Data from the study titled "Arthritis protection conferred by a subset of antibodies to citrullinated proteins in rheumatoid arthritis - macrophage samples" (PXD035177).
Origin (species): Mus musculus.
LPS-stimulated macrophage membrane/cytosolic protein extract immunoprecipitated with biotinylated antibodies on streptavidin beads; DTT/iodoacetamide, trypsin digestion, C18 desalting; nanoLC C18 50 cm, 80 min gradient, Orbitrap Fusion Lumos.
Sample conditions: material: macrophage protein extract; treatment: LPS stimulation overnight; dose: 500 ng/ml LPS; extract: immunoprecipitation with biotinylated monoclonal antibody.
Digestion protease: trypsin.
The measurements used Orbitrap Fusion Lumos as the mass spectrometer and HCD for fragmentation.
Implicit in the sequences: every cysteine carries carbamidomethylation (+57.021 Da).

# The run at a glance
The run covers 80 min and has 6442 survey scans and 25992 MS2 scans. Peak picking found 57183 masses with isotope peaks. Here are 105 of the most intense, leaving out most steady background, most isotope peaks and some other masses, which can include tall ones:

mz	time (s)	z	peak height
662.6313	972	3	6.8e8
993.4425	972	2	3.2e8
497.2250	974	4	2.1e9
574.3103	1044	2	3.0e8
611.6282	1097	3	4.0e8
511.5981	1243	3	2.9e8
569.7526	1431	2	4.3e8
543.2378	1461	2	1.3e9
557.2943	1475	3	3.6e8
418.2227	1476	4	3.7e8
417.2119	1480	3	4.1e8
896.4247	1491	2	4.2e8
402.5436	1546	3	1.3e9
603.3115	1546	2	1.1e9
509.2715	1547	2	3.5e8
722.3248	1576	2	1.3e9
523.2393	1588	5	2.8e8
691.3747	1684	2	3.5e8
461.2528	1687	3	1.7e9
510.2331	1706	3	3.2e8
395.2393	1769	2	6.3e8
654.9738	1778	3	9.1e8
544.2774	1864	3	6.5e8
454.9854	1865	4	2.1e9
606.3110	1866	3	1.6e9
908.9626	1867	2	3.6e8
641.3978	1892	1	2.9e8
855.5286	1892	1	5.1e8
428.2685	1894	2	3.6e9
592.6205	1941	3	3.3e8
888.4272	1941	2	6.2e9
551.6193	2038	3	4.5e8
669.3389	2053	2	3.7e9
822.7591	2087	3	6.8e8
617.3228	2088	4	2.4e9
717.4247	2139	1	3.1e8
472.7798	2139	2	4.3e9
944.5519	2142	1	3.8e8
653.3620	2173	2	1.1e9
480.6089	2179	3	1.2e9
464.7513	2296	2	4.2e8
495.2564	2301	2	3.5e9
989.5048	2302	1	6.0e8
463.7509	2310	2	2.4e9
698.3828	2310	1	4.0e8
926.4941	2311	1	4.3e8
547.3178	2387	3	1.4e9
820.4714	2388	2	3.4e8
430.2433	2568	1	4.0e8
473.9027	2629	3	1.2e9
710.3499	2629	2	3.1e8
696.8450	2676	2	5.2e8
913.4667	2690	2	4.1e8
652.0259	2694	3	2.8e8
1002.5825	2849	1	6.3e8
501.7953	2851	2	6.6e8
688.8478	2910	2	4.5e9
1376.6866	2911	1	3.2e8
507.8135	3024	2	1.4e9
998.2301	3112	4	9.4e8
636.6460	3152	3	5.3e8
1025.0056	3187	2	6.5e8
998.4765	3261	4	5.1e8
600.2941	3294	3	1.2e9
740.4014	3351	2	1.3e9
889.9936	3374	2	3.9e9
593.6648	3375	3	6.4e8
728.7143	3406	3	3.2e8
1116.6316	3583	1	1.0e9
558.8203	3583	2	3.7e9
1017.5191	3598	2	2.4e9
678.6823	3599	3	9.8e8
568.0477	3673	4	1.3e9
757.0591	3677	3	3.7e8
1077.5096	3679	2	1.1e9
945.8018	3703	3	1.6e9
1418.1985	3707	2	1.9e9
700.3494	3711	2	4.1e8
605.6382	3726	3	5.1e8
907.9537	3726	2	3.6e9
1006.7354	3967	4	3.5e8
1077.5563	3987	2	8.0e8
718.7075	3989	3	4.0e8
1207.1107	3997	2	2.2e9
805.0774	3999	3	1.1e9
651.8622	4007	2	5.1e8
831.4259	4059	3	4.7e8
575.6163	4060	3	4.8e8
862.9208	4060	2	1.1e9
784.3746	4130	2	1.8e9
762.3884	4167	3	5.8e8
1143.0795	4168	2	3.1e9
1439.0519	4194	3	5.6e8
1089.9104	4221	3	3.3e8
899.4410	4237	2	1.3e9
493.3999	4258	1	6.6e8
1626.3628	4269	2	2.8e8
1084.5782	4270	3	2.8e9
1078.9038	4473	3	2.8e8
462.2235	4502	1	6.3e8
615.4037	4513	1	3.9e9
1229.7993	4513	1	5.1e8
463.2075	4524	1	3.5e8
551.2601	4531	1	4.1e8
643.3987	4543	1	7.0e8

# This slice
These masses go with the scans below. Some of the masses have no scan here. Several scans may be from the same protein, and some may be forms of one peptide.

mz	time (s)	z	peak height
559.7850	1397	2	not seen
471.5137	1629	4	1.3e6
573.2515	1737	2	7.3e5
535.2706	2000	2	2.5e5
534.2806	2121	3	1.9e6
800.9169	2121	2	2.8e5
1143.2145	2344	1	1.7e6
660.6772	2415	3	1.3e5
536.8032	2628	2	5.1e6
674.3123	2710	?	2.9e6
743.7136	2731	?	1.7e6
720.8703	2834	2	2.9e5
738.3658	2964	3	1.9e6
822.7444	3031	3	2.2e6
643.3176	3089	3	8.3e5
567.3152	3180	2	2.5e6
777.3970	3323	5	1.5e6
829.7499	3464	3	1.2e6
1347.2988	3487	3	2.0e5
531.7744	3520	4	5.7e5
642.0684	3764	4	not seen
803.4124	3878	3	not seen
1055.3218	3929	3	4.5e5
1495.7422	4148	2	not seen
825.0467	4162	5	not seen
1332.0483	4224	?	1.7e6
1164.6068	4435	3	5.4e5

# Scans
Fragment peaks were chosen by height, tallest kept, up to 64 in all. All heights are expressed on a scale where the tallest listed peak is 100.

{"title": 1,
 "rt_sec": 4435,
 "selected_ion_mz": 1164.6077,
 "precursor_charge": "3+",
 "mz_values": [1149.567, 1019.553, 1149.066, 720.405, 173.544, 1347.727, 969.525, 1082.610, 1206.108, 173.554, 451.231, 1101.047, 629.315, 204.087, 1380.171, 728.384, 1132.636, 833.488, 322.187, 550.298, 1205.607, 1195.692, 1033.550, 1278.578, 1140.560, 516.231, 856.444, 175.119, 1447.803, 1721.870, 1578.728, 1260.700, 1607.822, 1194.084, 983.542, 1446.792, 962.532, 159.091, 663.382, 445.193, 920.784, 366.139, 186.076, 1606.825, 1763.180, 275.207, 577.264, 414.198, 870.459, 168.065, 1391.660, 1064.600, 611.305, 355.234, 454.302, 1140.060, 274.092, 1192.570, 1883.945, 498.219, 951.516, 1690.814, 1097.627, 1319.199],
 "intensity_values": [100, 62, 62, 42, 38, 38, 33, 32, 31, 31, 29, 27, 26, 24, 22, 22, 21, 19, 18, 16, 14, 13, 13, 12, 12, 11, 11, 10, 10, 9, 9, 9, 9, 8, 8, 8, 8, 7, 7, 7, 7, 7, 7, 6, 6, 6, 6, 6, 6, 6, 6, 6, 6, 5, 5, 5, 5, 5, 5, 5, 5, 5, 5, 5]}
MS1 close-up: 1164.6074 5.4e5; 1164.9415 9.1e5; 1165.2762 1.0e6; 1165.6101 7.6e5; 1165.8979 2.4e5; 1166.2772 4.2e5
Peptide: SEEVALVQLLLPTGSAYNCVSQLGELGLVEFR
Confidence in the match: confident, 99%
Other possibilities: n/a
What each peak is:
175.119: y1
322.187: y2
355.234: int QLL
414.198: int PTGSA
445.193: b4
451.231: y3
454.302: int LVQL
498.219: b5-H2O
516.231: b5
550.298: y4
577.264: int PTGSAY
611.305: b6-H2O
629.315: b6
663.382: y5
720.405: y6
728.384: b7
833.488: y7
856.444: b8
951.516: b9-H2O
962.532: y8
969.525: b9
1019.553: y9
1064.600: b10-H2O
1082.610: b10
1132.636: y10
1140.060: y21-H2O++
1140.560: y21-NH3++
1149.066: y21++
1149.567: y21++ isotope
1195.692: b11
1205.607: y22++
1206.108: y22++ isotope
1260.700: y11
1347.727: y12
1446.792: y13
1447.803: y13 isotope
1606.825: y14
1607.822: y14 isotope
1883.945: y16

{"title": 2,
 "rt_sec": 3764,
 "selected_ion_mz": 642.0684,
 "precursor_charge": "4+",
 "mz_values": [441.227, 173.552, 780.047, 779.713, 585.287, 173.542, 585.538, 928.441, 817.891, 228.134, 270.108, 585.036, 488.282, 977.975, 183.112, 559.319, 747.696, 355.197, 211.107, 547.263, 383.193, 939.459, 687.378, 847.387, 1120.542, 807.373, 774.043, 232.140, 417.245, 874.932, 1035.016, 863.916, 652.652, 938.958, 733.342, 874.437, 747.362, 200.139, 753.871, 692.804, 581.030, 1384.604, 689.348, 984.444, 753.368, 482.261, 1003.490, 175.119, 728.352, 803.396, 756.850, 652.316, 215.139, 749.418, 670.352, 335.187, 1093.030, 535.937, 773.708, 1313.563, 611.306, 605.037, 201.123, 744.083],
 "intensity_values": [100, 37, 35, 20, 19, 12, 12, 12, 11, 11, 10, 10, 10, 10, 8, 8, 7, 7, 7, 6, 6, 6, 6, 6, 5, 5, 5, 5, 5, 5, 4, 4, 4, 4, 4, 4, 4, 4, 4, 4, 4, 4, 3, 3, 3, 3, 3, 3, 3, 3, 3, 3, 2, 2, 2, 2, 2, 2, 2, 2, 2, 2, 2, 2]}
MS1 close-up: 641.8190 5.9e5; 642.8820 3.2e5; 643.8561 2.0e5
Peptide: LNPGDIVELTKAEAEHNWWEGR isolated at M+1
Confidence in the match: confident, 99%
Other possibilities: n/a
What each peak is:
175.119: y1
200.139: a2
211.107: b2-NH3
228.134: b2
232.140: y2
270.108: int PGD
383.193: int PGDI
482.261: int PGDIV
547.263: y4
585.036: y20++++
585.287: y20++++ isotope
585.538: y20++++ 2nd isotope
611.306: b17+++
652.316: y16+++
652.652: y16+++ isotope
692.804: y11++
728.352: y18+++
733.342: y5
747.362: y19+++
747.696: y19+++ isotope
756.850: y12++
779.713: y20+++
780.047: y20+++ isotope
807.373: y13++
847.387: y6
863.916: y14++
928.441: y15++
977.975: y16++
984.444: y7
1120.542: y19++
1313.563: y10
1384.604: y11

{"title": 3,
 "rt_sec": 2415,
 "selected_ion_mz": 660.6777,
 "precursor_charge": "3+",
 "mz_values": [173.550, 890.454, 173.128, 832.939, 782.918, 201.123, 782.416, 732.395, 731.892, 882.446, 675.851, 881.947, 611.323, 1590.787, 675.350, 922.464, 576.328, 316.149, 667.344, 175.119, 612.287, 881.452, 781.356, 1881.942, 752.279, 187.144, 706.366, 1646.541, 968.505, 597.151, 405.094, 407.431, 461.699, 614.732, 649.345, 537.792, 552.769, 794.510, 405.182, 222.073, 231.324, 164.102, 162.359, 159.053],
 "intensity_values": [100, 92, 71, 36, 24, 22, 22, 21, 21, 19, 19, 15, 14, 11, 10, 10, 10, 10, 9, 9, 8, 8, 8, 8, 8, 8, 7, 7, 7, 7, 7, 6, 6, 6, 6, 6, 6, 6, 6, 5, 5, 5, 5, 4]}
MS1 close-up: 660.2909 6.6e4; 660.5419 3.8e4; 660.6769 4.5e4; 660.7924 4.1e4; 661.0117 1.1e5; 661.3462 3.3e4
Peptide: SLDTTLQFPYKEPERR
Confidence in the match: confident, 99%
Other possibilities: n/a
What each peak is:
173.128: a2
175.119: y1
201.123: b2
316.149: b3
537.792: y8++
611.323: y9++
675.350: y10++
731.892: y11++
732.395: y11++ isotope
782.416: y12++
782.918: y12++ isotope
832.939: y13++
881.452: y14-H2O++
881.947: y14-NH3++
882.446: y14-NH3++ isotope
890.454: y14++

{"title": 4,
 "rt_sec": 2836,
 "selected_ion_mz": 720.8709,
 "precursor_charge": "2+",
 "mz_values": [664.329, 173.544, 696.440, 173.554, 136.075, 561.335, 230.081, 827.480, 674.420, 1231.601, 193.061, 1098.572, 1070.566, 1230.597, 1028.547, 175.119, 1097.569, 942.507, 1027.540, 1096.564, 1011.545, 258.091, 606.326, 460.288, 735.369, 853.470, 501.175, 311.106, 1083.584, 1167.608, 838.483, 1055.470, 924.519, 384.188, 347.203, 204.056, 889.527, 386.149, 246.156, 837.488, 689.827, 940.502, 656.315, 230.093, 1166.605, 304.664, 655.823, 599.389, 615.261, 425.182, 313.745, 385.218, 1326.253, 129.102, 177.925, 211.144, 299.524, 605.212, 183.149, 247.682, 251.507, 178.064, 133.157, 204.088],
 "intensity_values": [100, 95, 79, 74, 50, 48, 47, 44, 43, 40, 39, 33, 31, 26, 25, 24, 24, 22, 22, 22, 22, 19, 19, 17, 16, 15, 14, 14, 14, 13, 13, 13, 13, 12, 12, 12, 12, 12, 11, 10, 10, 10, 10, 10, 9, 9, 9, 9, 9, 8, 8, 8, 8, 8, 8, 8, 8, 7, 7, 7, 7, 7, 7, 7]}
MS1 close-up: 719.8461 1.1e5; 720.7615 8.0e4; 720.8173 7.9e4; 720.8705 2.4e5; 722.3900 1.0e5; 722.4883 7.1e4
Peptide: IPCQDMPPTLIR
Confidence in the match: confident, 99%
Other possibilities: n/a
What each peak is:
175.119: y1
183.149: a2
211.144: b2
386.149: int PCQ
501.175: int PCQD
599.389: y5
664.329: y11++
696.440: y6
827.480: y7
942.507: y8
1070.566: y9
1230.597: y10

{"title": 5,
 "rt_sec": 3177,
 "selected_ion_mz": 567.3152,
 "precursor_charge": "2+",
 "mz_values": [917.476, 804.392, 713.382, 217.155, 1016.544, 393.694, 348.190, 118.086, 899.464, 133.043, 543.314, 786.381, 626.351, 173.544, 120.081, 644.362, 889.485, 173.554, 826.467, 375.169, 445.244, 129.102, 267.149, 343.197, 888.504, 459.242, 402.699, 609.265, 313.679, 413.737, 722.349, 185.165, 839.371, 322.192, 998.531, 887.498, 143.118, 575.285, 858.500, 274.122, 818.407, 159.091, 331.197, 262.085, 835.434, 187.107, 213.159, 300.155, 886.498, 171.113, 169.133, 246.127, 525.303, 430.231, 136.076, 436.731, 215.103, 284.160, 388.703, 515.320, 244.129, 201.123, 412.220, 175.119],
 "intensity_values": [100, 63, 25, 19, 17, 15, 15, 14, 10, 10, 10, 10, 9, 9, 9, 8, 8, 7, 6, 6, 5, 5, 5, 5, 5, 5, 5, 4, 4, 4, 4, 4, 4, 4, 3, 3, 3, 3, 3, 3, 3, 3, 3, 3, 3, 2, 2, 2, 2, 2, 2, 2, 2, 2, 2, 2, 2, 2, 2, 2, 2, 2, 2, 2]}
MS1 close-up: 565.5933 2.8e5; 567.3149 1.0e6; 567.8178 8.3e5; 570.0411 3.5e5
Peptide: KALDQIM[Oxidation]TVV
Confidence in the match: possible, 60%
Other possibilities: n/a
What each peak is:
118.086: y1
201.123: int TV
217.155: y2
300.155: int ALD
459.242: b8++
889.485: a8
899.464: b8-H2O
917.476: b8
998.531: b9-H2O
1016.544: b9

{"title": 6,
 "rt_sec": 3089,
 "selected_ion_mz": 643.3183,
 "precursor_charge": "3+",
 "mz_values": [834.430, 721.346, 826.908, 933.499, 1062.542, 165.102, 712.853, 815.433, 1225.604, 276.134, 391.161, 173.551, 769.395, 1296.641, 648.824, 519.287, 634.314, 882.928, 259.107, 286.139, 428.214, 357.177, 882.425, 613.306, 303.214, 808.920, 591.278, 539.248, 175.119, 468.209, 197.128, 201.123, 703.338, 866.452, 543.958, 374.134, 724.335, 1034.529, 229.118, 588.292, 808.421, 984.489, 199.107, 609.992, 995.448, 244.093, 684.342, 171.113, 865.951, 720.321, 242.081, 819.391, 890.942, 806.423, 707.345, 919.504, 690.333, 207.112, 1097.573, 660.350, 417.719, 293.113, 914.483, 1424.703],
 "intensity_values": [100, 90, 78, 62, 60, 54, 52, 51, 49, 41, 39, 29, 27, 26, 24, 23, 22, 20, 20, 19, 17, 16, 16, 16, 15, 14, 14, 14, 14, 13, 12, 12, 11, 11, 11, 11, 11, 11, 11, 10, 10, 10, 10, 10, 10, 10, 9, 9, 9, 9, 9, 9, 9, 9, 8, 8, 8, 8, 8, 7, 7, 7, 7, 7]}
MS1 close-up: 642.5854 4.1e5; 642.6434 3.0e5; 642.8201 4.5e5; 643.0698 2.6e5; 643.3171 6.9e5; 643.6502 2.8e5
Peptide: FQDLGAAYEVLSDSEKR
Confidence in the match: confident, 99%
Other possibilities: n/a
What each peak is:
171.113: int LG
175.119: y1
201.123: int LS
229.118: int DL
244.093: int QD
259.107: b2-NH3
276.134: b2
286.139: int DLG
293.113: int YE
303.214: y2
357.177: int QDL
374.134: b3-NH3
391.161: b3
417.719: y7++
519.287: y4
613.306: y10++
634.314: y5
648.824: y11++
684.342: y12++
703.338: b7
712.853: y13++
721.346: y6
769.395: y14++
826.908: y15++
834.430: y7
882.425: y16-NH3++
882.928: y16-NH3++ isotope
890.942: y16++
933.499: y8
995.448: b9
1062.542: y9
1225.604: y10
1296.641: y11
1424.703: y13

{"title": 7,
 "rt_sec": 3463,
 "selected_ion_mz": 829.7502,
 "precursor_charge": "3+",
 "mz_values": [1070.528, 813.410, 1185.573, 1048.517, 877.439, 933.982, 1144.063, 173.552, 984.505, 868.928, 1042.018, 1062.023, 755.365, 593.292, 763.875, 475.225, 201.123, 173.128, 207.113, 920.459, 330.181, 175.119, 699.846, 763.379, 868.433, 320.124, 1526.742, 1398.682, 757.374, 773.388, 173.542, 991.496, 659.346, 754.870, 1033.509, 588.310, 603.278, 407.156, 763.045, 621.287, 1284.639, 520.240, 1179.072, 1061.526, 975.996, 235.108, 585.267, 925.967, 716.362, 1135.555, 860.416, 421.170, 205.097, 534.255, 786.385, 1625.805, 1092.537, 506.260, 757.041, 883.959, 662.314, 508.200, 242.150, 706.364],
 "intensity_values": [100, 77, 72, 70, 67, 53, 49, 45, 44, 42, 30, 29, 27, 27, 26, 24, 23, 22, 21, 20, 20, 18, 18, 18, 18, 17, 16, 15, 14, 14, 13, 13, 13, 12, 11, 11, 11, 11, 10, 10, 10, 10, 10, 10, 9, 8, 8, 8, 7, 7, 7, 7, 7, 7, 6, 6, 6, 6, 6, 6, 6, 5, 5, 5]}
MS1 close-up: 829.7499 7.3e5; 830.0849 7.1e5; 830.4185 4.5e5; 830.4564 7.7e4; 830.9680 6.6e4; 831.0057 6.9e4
Peptide: LSFGDTLQVQNVHGAFNALGGADR
Confidence in the match: confident, 99%
Other possibilities: n/a
What each peak is:
173.128: a2
175.119: y1
201.123: b2
205.097: int FG
207.113: int SF-CO
235.108: int SF
242.150: int LQ
320.124: int FGD
407.156: int SFGD
421.170: int FGDT
475.225: y5
520.240: b5
588.310: y6
593.292: y12++
603.278: b6-H2O
621.287: b6
659.346: y7
699.846: y14++
716.362: b7-H2O
754.870: y15-H2O++
763.045: y22+++
763.379: y22+++ isotope
763.875: y15++
773.388: y8
813.410: y16++
868.433: y17-H2O++
868.928: y17-NH3++
877.439: y17++
920.459: y9
933.982: y18++
975.996: y19-NH3++
984.505: y19++
991.496: y10
1033.509: y20-NH3++
1042.018: y20++
1048.517: y11
1061.526: y21-H2O++
1062.023: y21-NH3++
1070.528: y21++
1135.555: y22-NH3++
1144.063: y22++
1179.072: y23-NH3++
1185.573: y12
1284.639: y13
1398.682: y14
1526.742: y15
1625.805: y16

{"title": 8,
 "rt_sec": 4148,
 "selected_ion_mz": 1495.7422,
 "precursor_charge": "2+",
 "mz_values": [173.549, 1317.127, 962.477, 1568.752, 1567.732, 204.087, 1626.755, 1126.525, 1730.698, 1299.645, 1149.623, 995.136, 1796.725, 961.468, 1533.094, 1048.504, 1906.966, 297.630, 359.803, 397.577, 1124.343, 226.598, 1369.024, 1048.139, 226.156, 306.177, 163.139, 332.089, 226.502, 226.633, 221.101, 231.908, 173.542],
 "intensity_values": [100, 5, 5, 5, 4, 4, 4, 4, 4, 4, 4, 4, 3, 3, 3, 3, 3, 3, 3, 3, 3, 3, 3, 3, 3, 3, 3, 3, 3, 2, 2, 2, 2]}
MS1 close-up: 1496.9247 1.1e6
Peptide: TLSYPQTNVFVICFSIASPPSYENVR isolated at M+1
Confidence in the match: possible, 60%
Other possibilities: n/a
What each peak is:
961.468: y8
962.477: y8 isotope
1048.504: y9
1626.755: y14

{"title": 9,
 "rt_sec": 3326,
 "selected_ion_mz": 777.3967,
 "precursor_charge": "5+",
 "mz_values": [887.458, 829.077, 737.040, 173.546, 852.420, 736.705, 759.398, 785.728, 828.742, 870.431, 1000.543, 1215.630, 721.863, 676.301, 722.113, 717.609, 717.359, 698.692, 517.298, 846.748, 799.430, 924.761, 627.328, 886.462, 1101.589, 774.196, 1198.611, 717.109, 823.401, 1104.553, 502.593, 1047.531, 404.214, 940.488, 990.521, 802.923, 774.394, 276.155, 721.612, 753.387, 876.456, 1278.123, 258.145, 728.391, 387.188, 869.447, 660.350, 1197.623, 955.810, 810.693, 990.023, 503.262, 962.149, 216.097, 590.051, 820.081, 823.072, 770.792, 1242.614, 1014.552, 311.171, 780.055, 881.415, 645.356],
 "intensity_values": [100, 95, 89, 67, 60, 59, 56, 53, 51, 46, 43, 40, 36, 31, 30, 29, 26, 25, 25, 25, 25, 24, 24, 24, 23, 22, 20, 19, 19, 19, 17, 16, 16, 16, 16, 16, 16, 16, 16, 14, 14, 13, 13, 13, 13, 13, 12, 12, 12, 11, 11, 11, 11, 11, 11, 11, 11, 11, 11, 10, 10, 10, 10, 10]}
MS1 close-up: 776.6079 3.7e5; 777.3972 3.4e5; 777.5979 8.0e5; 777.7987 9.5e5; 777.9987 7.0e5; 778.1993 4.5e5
Peptide: RELDTIASKPAGEHVFQVDNFEALNTIQNQLQEK
Confidence in the match: confident, 99%
Other possibilities: n/a
What each peak is:
216.097: int NT
258.145: y2-H2O
276.155: y2
387.188: y3-NH3
404.214: y3
502.593: b14+++
517.298: y4
627.328: b17+++
645.356: y5
660.350: b18+++
698.692: b19+++
728.391: b6
736.705: b20+++
737.040: b20+++ isotope
753.387: b14++
759.398: y6
785.728: b21+++
799.430: b7
802.923: b15++
828.742: b22+++
829.077: b22+++ isotope
852.420: b23+++
870.431: y7-NH3
876.456: b16++
886.462: b8
887.458: y7
940.488: b17++
990.023: b18++
990.521: b18++ isotope
1000.543: y8
1014.552: b9
1047.531: b19++
1101.589: y9
1104.553: b20++
1197.623: y10-H2O
1198.611: y10-NH3
1215.630: y10
1242.614: b22++
1278.123: b23++

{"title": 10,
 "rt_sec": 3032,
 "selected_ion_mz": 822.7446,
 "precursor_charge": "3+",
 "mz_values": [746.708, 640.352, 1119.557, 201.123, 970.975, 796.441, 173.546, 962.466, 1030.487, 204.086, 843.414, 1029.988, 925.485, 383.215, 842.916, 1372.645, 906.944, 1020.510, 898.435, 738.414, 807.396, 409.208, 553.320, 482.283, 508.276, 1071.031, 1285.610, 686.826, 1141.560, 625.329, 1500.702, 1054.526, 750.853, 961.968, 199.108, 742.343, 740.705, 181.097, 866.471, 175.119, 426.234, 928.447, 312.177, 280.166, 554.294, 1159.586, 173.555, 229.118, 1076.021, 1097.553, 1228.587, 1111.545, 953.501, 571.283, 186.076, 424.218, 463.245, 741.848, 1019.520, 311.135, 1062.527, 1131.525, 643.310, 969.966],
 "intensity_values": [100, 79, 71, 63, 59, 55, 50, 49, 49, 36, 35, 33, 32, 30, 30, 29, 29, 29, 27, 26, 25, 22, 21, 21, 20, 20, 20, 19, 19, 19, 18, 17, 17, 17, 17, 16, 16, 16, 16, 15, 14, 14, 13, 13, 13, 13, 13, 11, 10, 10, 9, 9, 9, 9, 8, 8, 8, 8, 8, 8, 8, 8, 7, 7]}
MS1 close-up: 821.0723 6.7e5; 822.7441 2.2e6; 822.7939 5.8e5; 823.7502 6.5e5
Peptide: DLPTVQQALQSGSSEEGVSAVAHR
Confidence in the match: confident, 99%
Other possibilities: n/a
What each peak is:
175.119: y1
181.097: int PT-H2O
199.108: int PT
201.123: a2
229.118: b2
312.177: y2
383.215: y3
409.208: b4-H2O
426.234: int PTVQ
463.245: y9++
482.283: y4
508.276: b5-H2O
553.320: y5
554.294: int PTVQQ
571.283: y11++
625.329: int PTVQQA
640.352: y6
643.310: y13++
686.826: y14++
741.848: y15-H2O++
742.343: y15-NH3++
746.708: y22+++
750.853: y15++
796.441: y8
807.396: y16++
842.916: y17++
843.414: y17++ isotope
898.435: y18-NH3++
906.944: y18++
925.485: y9
961.968: y19-H2O++
962.466: y19-NH3++
970.975: y19++
1020.510: y20++
1054.526: y10
1062.527: y21-NH3++
1071.031: y21++
1119.557: y22++
1141.560: y11
1228.587: y12
1285.610: y13
1372.645: y14
1500.702: y15

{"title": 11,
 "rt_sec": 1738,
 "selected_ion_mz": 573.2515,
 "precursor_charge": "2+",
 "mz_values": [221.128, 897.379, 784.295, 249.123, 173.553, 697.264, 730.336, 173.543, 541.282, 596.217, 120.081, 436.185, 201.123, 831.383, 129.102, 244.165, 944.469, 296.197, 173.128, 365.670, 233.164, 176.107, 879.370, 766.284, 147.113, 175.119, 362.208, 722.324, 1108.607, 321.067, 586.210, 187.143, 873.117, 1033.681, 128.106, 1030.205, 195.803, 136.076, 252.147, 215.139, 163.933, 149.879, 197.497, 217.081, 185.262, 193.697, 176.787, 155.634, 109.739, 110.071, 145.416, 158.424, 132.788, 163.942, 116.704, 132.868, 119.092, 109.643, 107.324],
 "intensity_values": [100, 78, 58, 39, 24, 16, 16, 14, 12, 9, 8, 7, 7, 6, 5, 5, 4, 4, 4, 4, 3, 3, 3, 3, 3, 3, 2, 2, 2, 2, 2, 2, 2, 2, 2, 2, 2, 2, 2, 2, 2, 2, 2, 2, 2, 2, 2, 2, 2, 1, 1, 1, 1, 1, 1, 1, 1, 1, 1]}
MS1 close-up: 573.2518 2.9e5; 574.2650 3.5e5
Peptide: TFLSTCCEK
Confidence in the match: confident, 99%
Other possibilities: n/a
What each peak is:
120.081: imm(F)
129.102: y1-H2O
147.113: y1
173.128: int LS-CO
201.123: int LS
221.128: a2
249.123: b2
321.067: int CC
362.208: b3
436.185: y3
596.217: y4
697.264: y5
766.284: y6-H2O
784.295: y6
879.370: y7-H2O
897.379: y7

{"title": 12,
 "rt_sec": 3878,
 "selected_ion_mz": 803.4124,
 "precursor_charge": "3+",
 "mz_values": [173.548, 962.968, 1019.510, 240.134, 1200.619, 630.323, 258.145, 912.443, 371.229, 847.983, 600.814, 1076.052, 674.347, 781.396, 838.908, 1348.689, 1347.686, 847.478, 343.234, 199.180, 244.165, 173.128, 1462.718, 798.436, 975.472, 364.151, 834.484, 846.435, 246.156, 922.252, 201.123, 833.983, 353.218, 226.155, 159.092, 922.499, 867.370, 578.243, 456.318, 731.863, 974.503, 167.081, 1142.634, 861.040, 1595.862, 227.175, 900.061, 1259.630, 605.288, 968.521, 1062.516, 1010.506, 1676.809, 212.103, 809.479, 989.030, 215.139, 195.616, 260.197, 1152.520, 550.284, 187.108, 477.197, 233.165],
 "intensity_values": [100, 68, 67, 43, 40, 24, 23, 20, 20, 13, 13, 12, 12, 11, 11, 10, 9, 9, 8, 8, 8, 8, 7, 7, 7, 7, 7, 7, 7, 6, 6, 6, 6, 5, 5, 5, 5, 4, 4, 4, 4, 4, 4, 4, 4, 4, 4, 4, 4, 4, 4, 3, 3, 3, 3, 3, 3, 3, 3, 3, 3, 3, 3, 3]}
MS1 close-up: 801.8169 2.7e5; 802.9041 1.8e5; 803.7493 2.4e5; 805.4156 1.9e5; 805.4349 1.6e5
Peptide: GSLIITFDVDFPKEQLT[Formyl]EEAK
Confidence in the match: probable, 85%
Other possibilities: n/a
What each peak is:
199.180: int LI-CO
201.123: y2-NH3
215.139: int IT
226.155: int PK
227.175: int LI
240.134: b3-H2O
258.145: b3
343.234: a4
353.218: b4-H2O
364.151: int TFD
371.229: b4
477.197: int FDVD
600.814: y10++
605.288: y5
674.347: y11++
731.863: y12++
781.396: y13++
838.908: y14++
912.443: y15++
962.968: y16++
975.472: y8
1010.506: y17-H2O++
1019.510: y17++
1076.052: y18++
1200.619: y10
1347.686: y11
1348.689: y11 isotope
1462.718: y12
1676.809: y14

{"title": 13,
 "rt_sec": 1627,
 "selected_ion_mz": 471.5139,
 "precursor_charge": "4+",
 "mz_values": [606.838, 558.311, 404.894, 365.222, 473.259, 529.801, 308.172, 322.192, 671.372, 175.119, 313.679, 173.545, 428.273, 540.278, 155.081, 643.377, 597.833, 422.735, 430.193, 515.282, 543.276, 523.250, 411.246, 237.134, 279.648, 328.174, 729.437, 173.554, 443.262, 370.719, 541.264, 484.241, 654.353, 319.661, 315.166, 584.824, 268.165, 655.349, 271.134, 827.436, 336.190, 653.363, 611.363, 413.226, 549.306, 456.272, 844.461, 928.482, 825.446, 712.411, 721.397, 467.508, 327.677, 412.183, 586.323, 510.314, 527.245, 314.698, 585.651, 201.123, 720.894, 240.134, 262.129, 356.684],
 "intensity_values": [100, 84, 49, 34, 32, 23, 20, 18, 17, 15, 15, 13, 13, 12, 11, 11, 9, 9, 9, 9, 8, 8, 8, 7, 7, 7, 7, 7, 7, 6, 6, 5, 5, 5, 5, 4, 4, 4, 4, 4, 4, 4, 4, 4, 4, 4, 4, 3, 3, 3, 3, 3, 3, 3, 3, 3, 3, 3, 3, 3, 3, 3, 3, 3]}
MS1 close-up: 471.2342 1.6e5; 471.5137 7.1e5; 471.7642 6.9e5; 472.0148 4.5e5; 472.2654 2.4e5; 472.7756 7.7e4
Peptide: not identified

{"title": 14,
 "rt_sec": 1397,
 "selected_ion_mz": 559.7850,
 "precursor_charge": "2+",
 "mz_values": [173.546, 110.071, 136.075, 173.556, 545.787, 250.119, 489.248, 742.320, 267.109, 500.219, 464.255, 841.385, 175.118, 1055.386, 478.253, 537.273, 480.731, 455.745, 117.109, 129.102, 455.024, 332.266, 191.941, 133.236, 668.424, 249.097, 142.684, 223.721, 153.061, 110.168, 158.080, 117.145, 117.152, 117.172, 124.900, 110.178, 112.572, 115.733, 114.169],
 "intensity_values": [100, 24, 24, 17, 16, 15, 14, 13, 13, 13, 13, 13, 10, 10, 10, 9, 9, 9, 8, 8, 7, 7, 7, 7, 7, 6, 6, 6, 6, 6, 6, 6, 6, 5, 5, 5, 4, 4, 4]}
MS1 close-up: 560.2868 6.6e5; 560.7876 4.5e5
Peptide: no confident match

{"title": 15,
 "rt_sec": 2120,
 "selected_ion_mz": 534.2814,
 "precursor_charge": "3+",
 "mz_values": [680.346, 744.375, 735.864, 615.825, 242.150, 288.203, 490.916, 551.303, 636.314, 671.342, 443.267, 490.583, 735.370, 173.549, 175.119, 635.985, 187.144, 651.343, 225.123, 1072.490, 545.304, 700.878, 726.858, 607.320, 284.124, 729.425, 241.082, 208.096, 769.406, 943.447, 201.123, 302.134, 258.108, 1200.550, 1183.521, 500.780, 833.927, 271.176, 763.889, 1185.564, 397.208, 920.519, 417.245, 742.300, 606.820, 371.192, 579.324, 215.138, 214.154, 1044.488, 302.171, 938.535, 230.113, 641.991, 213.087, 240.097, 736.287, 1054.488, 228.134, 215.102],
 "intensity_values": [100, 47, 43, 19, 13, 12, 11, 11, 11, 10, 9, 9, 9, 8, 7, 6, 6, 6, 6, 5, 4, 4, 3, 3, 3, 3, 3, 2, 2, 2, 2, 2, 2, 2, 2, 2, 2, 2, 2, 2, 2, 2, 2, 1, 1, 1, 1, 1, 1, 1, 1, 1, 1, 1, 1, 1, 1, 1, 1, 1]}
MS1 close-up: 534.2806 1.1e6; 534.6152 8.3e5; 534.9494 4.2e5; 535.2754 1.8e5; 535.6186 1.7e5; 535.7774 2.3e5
Peptide: IQEETDRLAQELR
Confidence in the match: confident, 99%
Other possibilities: n/a
What each peak is:
175.119: y1
214.154: a2
225.123: b2-NH3
230.113: int QE-CO
240.097: int QE-H2O
242.150: b2
258.108: int QE
271.176: y2-NH3
288.203: y2
371.192: b3
417.245: y3
443.267: y7++
500.780: y8++
545.304: y4
551.303: y9++
606.820: y10-H2O++
615.825: y10++
671.342: y11-H2O++
680.346: y11++
729.425: y6
735.370: y12-H2O++
735.864: y12-NH3++
744.375: y12++

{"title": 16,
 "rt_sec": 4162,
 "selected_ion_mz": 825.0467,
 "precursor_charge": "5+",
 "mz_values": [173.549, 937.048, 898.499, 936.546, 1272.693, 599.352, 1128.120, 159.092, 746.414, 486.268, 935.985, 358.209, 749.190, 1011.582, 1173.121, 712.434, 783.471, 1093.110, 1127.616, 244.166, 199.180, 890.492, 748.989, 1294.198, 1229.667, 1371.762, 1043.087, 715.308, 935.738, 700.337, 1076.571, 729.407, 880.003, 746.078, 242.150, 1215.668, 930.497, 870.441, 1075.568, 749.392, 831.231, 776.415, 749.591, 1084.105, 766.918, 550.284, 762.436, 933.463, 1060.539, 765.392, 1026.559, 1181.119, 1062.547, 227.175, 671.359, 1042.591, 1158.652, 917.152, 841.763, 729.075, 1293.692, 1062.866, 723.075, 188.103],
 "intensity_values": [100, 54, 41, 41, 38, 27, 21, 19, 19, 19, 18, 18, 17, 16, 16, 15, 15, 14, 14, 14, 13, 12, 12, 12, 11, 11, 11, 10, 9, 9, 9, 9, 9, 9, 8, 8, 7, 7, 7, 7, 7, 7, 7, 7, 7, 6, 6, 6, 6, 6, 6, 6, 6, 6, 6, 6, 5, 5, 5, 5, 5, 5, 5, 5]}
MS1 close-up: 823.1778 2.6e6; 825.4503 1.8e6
Peptide: LIPHQVVTHLLALHADIPDTCIQYVGGFLDALIQNPK isolated at M+1
Confidence in the match: confident, 99%
Other possibilities: n/a
What each peak is:
199.180: a2
227.175: b2
242.150: int IQ
244.166: y2
358.209: y3
486.268: y4
599.352: y5
712.434: y6
715.308: int PDTCIQ
729.075: b20+++
729.407: b20+++ isotope
783.471: y7
880.003: b16++
898.499: y8
917.152: b24+++
936.546: b17++
937.048: b17++ isotope
1011.582: y9
1042.591: b19++
1043.087: b19++ isotope
1084.105: b20-H2O++
1093.110: b20++
1158.652: y10
1173.121: b21++
1215.668: y11
1229.667: b22++
1272.693: y12
1293.692: b23++
1294.198: b23++ isotope
1371.762: y13

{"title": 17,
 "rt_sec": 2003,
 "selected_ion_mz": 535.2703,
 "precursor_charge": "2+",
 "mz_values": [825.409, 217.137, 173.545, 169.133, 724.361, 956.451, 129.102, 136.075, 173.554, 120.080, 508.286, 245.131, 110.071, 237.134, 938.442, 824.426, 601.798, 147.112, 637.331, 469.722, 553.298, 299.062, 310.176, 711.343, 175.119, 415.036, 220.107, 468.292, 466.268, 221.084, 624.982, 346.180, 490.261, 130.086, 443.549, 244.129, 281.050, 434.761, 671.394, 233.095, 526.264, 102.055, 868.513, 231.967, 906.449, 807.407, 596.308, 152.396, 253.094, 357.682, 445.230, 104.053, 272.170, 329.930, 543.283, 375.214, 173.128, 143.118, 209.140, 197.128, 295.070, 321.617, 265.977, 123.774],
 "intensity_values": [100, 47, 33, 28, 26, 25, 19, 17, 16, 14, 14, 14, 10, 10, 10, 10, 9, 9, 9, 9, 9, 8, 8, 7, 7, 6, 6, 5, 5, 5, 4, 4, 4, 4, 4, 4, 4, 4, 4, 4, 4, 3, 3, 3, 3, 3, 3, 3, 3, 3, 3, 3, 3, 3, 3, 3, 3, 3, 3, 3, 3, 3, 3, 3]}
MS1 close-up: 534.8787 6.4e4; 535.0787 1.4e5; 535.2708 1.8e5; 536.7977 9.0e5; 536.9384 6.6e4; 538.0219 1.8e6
Peptide: IMTSEGLYR
Confidence in the match: confident, 99%
Other possibilities: n/a
What each peak is:
102.055: imm(E)
104.053: imm(M)
136.075: imm(Y)
175.119: y1
217.137: a2
233.095: int MT
245.131: b2
346.180: b3
469.722: y8-H2O++
508.286: y4
526.264: parent-H2O++
637.331: y5
724.361: y6
825.409: y7
938.442: y8-H2O
956.451: y8

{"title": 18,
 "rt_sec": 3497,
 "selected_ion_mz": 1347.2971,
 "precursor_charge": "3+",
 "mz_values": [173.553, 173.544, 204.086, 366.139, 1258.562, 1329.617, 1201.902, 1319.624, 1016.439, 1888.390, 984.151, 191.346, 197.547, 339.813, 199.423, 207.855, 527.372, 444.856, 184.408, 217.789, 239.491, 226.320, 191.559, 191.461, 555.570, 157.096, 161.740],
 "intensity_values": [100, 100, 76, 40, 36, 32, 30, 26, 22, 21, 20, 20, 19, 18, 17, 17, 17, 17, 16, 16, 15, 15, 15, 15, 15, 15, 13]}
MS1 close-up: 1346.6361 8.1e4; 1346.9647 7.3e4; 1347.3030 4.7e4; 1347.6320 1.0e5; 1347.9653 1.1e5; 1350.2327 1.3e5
Peptide: not identified

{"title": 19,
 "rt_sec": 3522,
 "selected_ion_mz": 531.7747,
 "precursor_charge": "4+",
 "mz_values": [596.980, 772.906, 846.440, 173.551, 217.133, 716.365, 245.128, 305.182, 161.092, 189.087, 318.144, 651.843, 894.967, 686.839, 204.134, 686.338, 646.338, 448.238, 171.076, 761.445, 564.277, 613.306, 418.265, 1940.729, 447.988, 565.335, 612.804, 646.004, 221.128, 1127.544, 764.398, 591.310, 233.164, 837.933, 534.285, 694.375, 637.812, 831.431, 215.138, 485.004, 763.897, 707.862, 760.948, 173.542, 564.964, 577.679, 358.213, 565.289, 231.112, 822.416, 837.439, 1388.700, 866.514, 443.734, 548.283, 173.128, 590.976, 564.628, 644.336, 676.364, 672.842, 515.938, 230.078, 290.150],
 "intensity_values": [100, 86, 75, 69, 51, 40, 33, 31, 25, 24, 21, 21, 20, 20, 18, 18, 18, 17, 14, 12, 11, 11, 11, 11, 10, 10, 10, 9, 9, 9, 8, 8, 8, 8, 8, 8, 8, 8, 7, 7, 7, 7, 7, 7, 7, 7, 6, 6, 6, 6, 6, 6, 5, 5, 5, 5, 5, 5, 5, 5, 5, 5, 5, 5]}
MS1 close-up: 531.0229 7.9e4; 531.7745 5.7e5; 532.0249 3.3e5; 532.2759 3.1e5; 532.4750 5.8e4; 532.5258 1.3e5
Peptide: STFPFLESLRDHEFITGK
Confidence in the match: confident, 99%
Other possibilities: n/a
What each peak is:
161.092: a2
171.076: b2-H2O
189.087: b2
204.134: y2
215.138: int IT
217.133: int FP-CO
245.128: int FP
305.182: y3
318.144: b3-H2O
358.213: int PFL
418.265: y4
447.988: y15++++
448.238: y15++++ isotope
564.628: y14+++
564.964: y14+++ isotope
565.335: y5
596.980: y15+++
646.004: y16+++
646.338: y16+++ isotope
651.843: y11++
676.364: y6-H2O
694.375: y6
716.365: y12++
763.897: y13-H2O++
764.398: y13-NH3++
772.906: y13++
831.431: y7
837.439: y14-H2O++
837.933: y14-NH3++
846.440: y14++
894.967: y15++

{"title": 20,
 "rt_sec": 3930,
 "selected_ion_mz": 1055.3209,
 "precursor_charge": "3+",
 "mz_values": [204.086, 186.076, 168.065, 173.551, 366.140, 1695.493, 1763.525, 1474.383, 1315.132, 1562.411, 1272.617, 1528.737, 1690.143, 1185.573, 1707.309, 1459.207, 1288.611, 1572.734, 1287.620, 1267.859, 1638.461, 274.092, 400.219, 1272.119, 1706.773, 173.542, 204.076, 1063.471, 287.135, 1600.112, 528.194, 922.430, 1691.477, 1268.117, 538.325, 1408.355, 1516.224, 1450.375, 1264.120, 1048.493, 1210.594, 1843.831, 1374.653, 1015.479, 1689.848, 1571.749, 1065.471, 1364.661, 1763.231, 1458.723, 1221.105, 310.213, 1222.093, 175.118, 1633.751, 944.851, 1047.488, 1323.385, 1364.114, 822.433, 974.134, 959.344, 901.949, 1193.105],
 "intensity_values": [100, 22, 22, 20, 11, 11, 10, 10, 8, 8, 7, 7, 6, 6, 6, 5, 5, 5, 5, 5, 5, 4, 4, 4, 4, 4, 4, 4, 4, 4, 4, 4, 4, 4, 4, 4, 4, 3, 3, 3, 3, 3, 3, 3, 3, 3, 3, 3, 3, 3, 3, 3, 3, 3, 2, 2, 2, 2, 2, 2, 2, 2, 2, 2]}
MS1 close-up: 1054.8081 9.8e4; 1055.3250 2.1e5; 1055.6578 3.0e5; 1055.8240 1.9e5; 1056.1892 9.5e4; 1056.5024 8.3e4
Peptide: not identified

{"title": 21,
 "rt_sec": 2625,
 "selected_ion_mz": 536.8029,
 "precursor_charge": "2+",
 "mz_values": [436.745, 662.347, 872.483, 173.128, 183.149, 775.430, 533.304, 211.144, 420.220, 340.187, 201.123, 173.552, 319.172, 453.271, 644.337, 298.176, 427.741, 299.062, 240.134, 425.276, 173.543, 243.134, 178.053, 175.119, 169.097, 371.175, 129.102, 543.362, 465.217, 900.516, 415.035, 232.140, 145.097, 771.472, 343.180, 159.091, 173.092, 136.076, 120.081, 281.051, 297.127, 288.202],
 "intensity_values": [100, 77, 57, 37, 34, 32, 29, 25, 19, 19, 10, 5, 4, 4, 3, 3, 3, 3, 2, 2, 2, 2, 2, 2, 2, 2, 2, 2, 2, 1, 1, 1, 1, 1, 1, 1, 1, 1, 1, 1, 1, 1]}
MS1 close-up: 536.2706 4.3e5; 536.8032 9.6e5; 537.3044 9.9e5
Peptide: SLPLEITSGR
Confidence in the match: confident, 99%
Other possibilities: n/a
What each peak is:
173.128: a2
175.119: y1
183.149: int LP-CO
201.123: b2
211.144: int LP
232.140: y2
243.134: int LE
298.176: b3
319.172: y3
340.187: int PLE
420.220: y4
427.741: y8-H2O++
436.745: y8++
453.271: int LPLE
533.304: y5
644.337: y6-H2O
662.347: y6
775.430: y7
872.483: y8

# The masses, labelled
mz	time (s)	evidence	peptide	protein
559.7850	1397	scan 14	not assigned	-
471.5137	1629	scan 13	not assigned	-
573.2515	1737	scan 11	TFLSTCCEK	Vav1
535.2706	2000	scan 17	IMTSEGLYR	Vav1
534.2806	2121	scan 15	IQEETDRLAQELR	Tcirg1
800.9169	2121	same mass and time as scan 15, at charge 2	IQEETDRLAQELR	Tcirg1
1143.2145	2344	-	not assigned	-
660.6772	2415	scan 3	SLDTTLQFPYKEPERR	Vav1
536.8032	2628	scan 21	SLPLEITSGR	Myo1f
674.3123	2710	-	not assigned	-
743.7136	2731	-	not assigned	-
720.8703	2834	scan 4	IPCQDMPPTLIR	Tcirg1
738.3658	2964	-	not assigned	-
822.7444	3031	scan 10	DLPTVQQALQSGSSEEGVSAVAHR	Tcirg1
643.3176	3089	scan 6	FQDLGAAYEVLSDSEKR	Dnajb11
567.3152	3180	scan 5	KALDQIM[Oxidation]TVV (uncertain)	-
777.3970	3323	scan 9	RELDTIASKPAGEHVFQVDNFEALNTIQNQLQEK	Itgam
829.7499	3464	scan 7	LSFGDTLQVQNVHGAFNALGGADR	Ergic1
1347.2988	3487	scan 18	not assigned	-
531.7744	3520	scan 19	STFPFLESLRDHEFITGK	Sp100
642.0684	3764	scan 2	LNPGDIVELTKAEAEHNWWEGR isolated at M+1	Vav1
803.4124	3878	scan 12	GSLIITFDVDFPKEQLT[Formyl]EEAK	Dnajb11
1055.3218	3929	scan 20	not assigned	-
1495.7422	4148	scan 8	TLSYPQTNVFVICFSIASPPSYENVR isolated at M+1 (uncertain)	Rhog, if the peptide is right
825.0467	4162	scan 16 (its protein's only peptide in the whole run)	LIPHQVVTHLLALHADIPDTCIQYVGGFLDALIQNPK isolated at M+1	Nol6 (rests on one peptide)
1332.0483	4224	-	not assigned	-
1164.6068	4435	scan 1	SEEVALVQLLLPTGSAYNCVSQLGELGLVEFR	Tcirg1

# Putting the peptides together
- Scans 1, 4, 10 and 15: 4 peptides of V-type proton ATPase subunit a (Tcirg1, Q91W06). These scans cover residues 7-38, 97-109 and 329-364 of its 834 residues.
- Scans 2, 3, 11 and 17: 4 peptides of Proto-oncogene vav (Vav1, P27870). These scans cover residues 77-85, 619-640, 720-728 and 756-771 of its 845 residues.
- Scans 6 and 12: 2 peptides of DnaJ homolog subfamily B member 11 (Dnajb11, Q99KV1). These scans cover residues 67-83 and 316-336 of its 358 residues.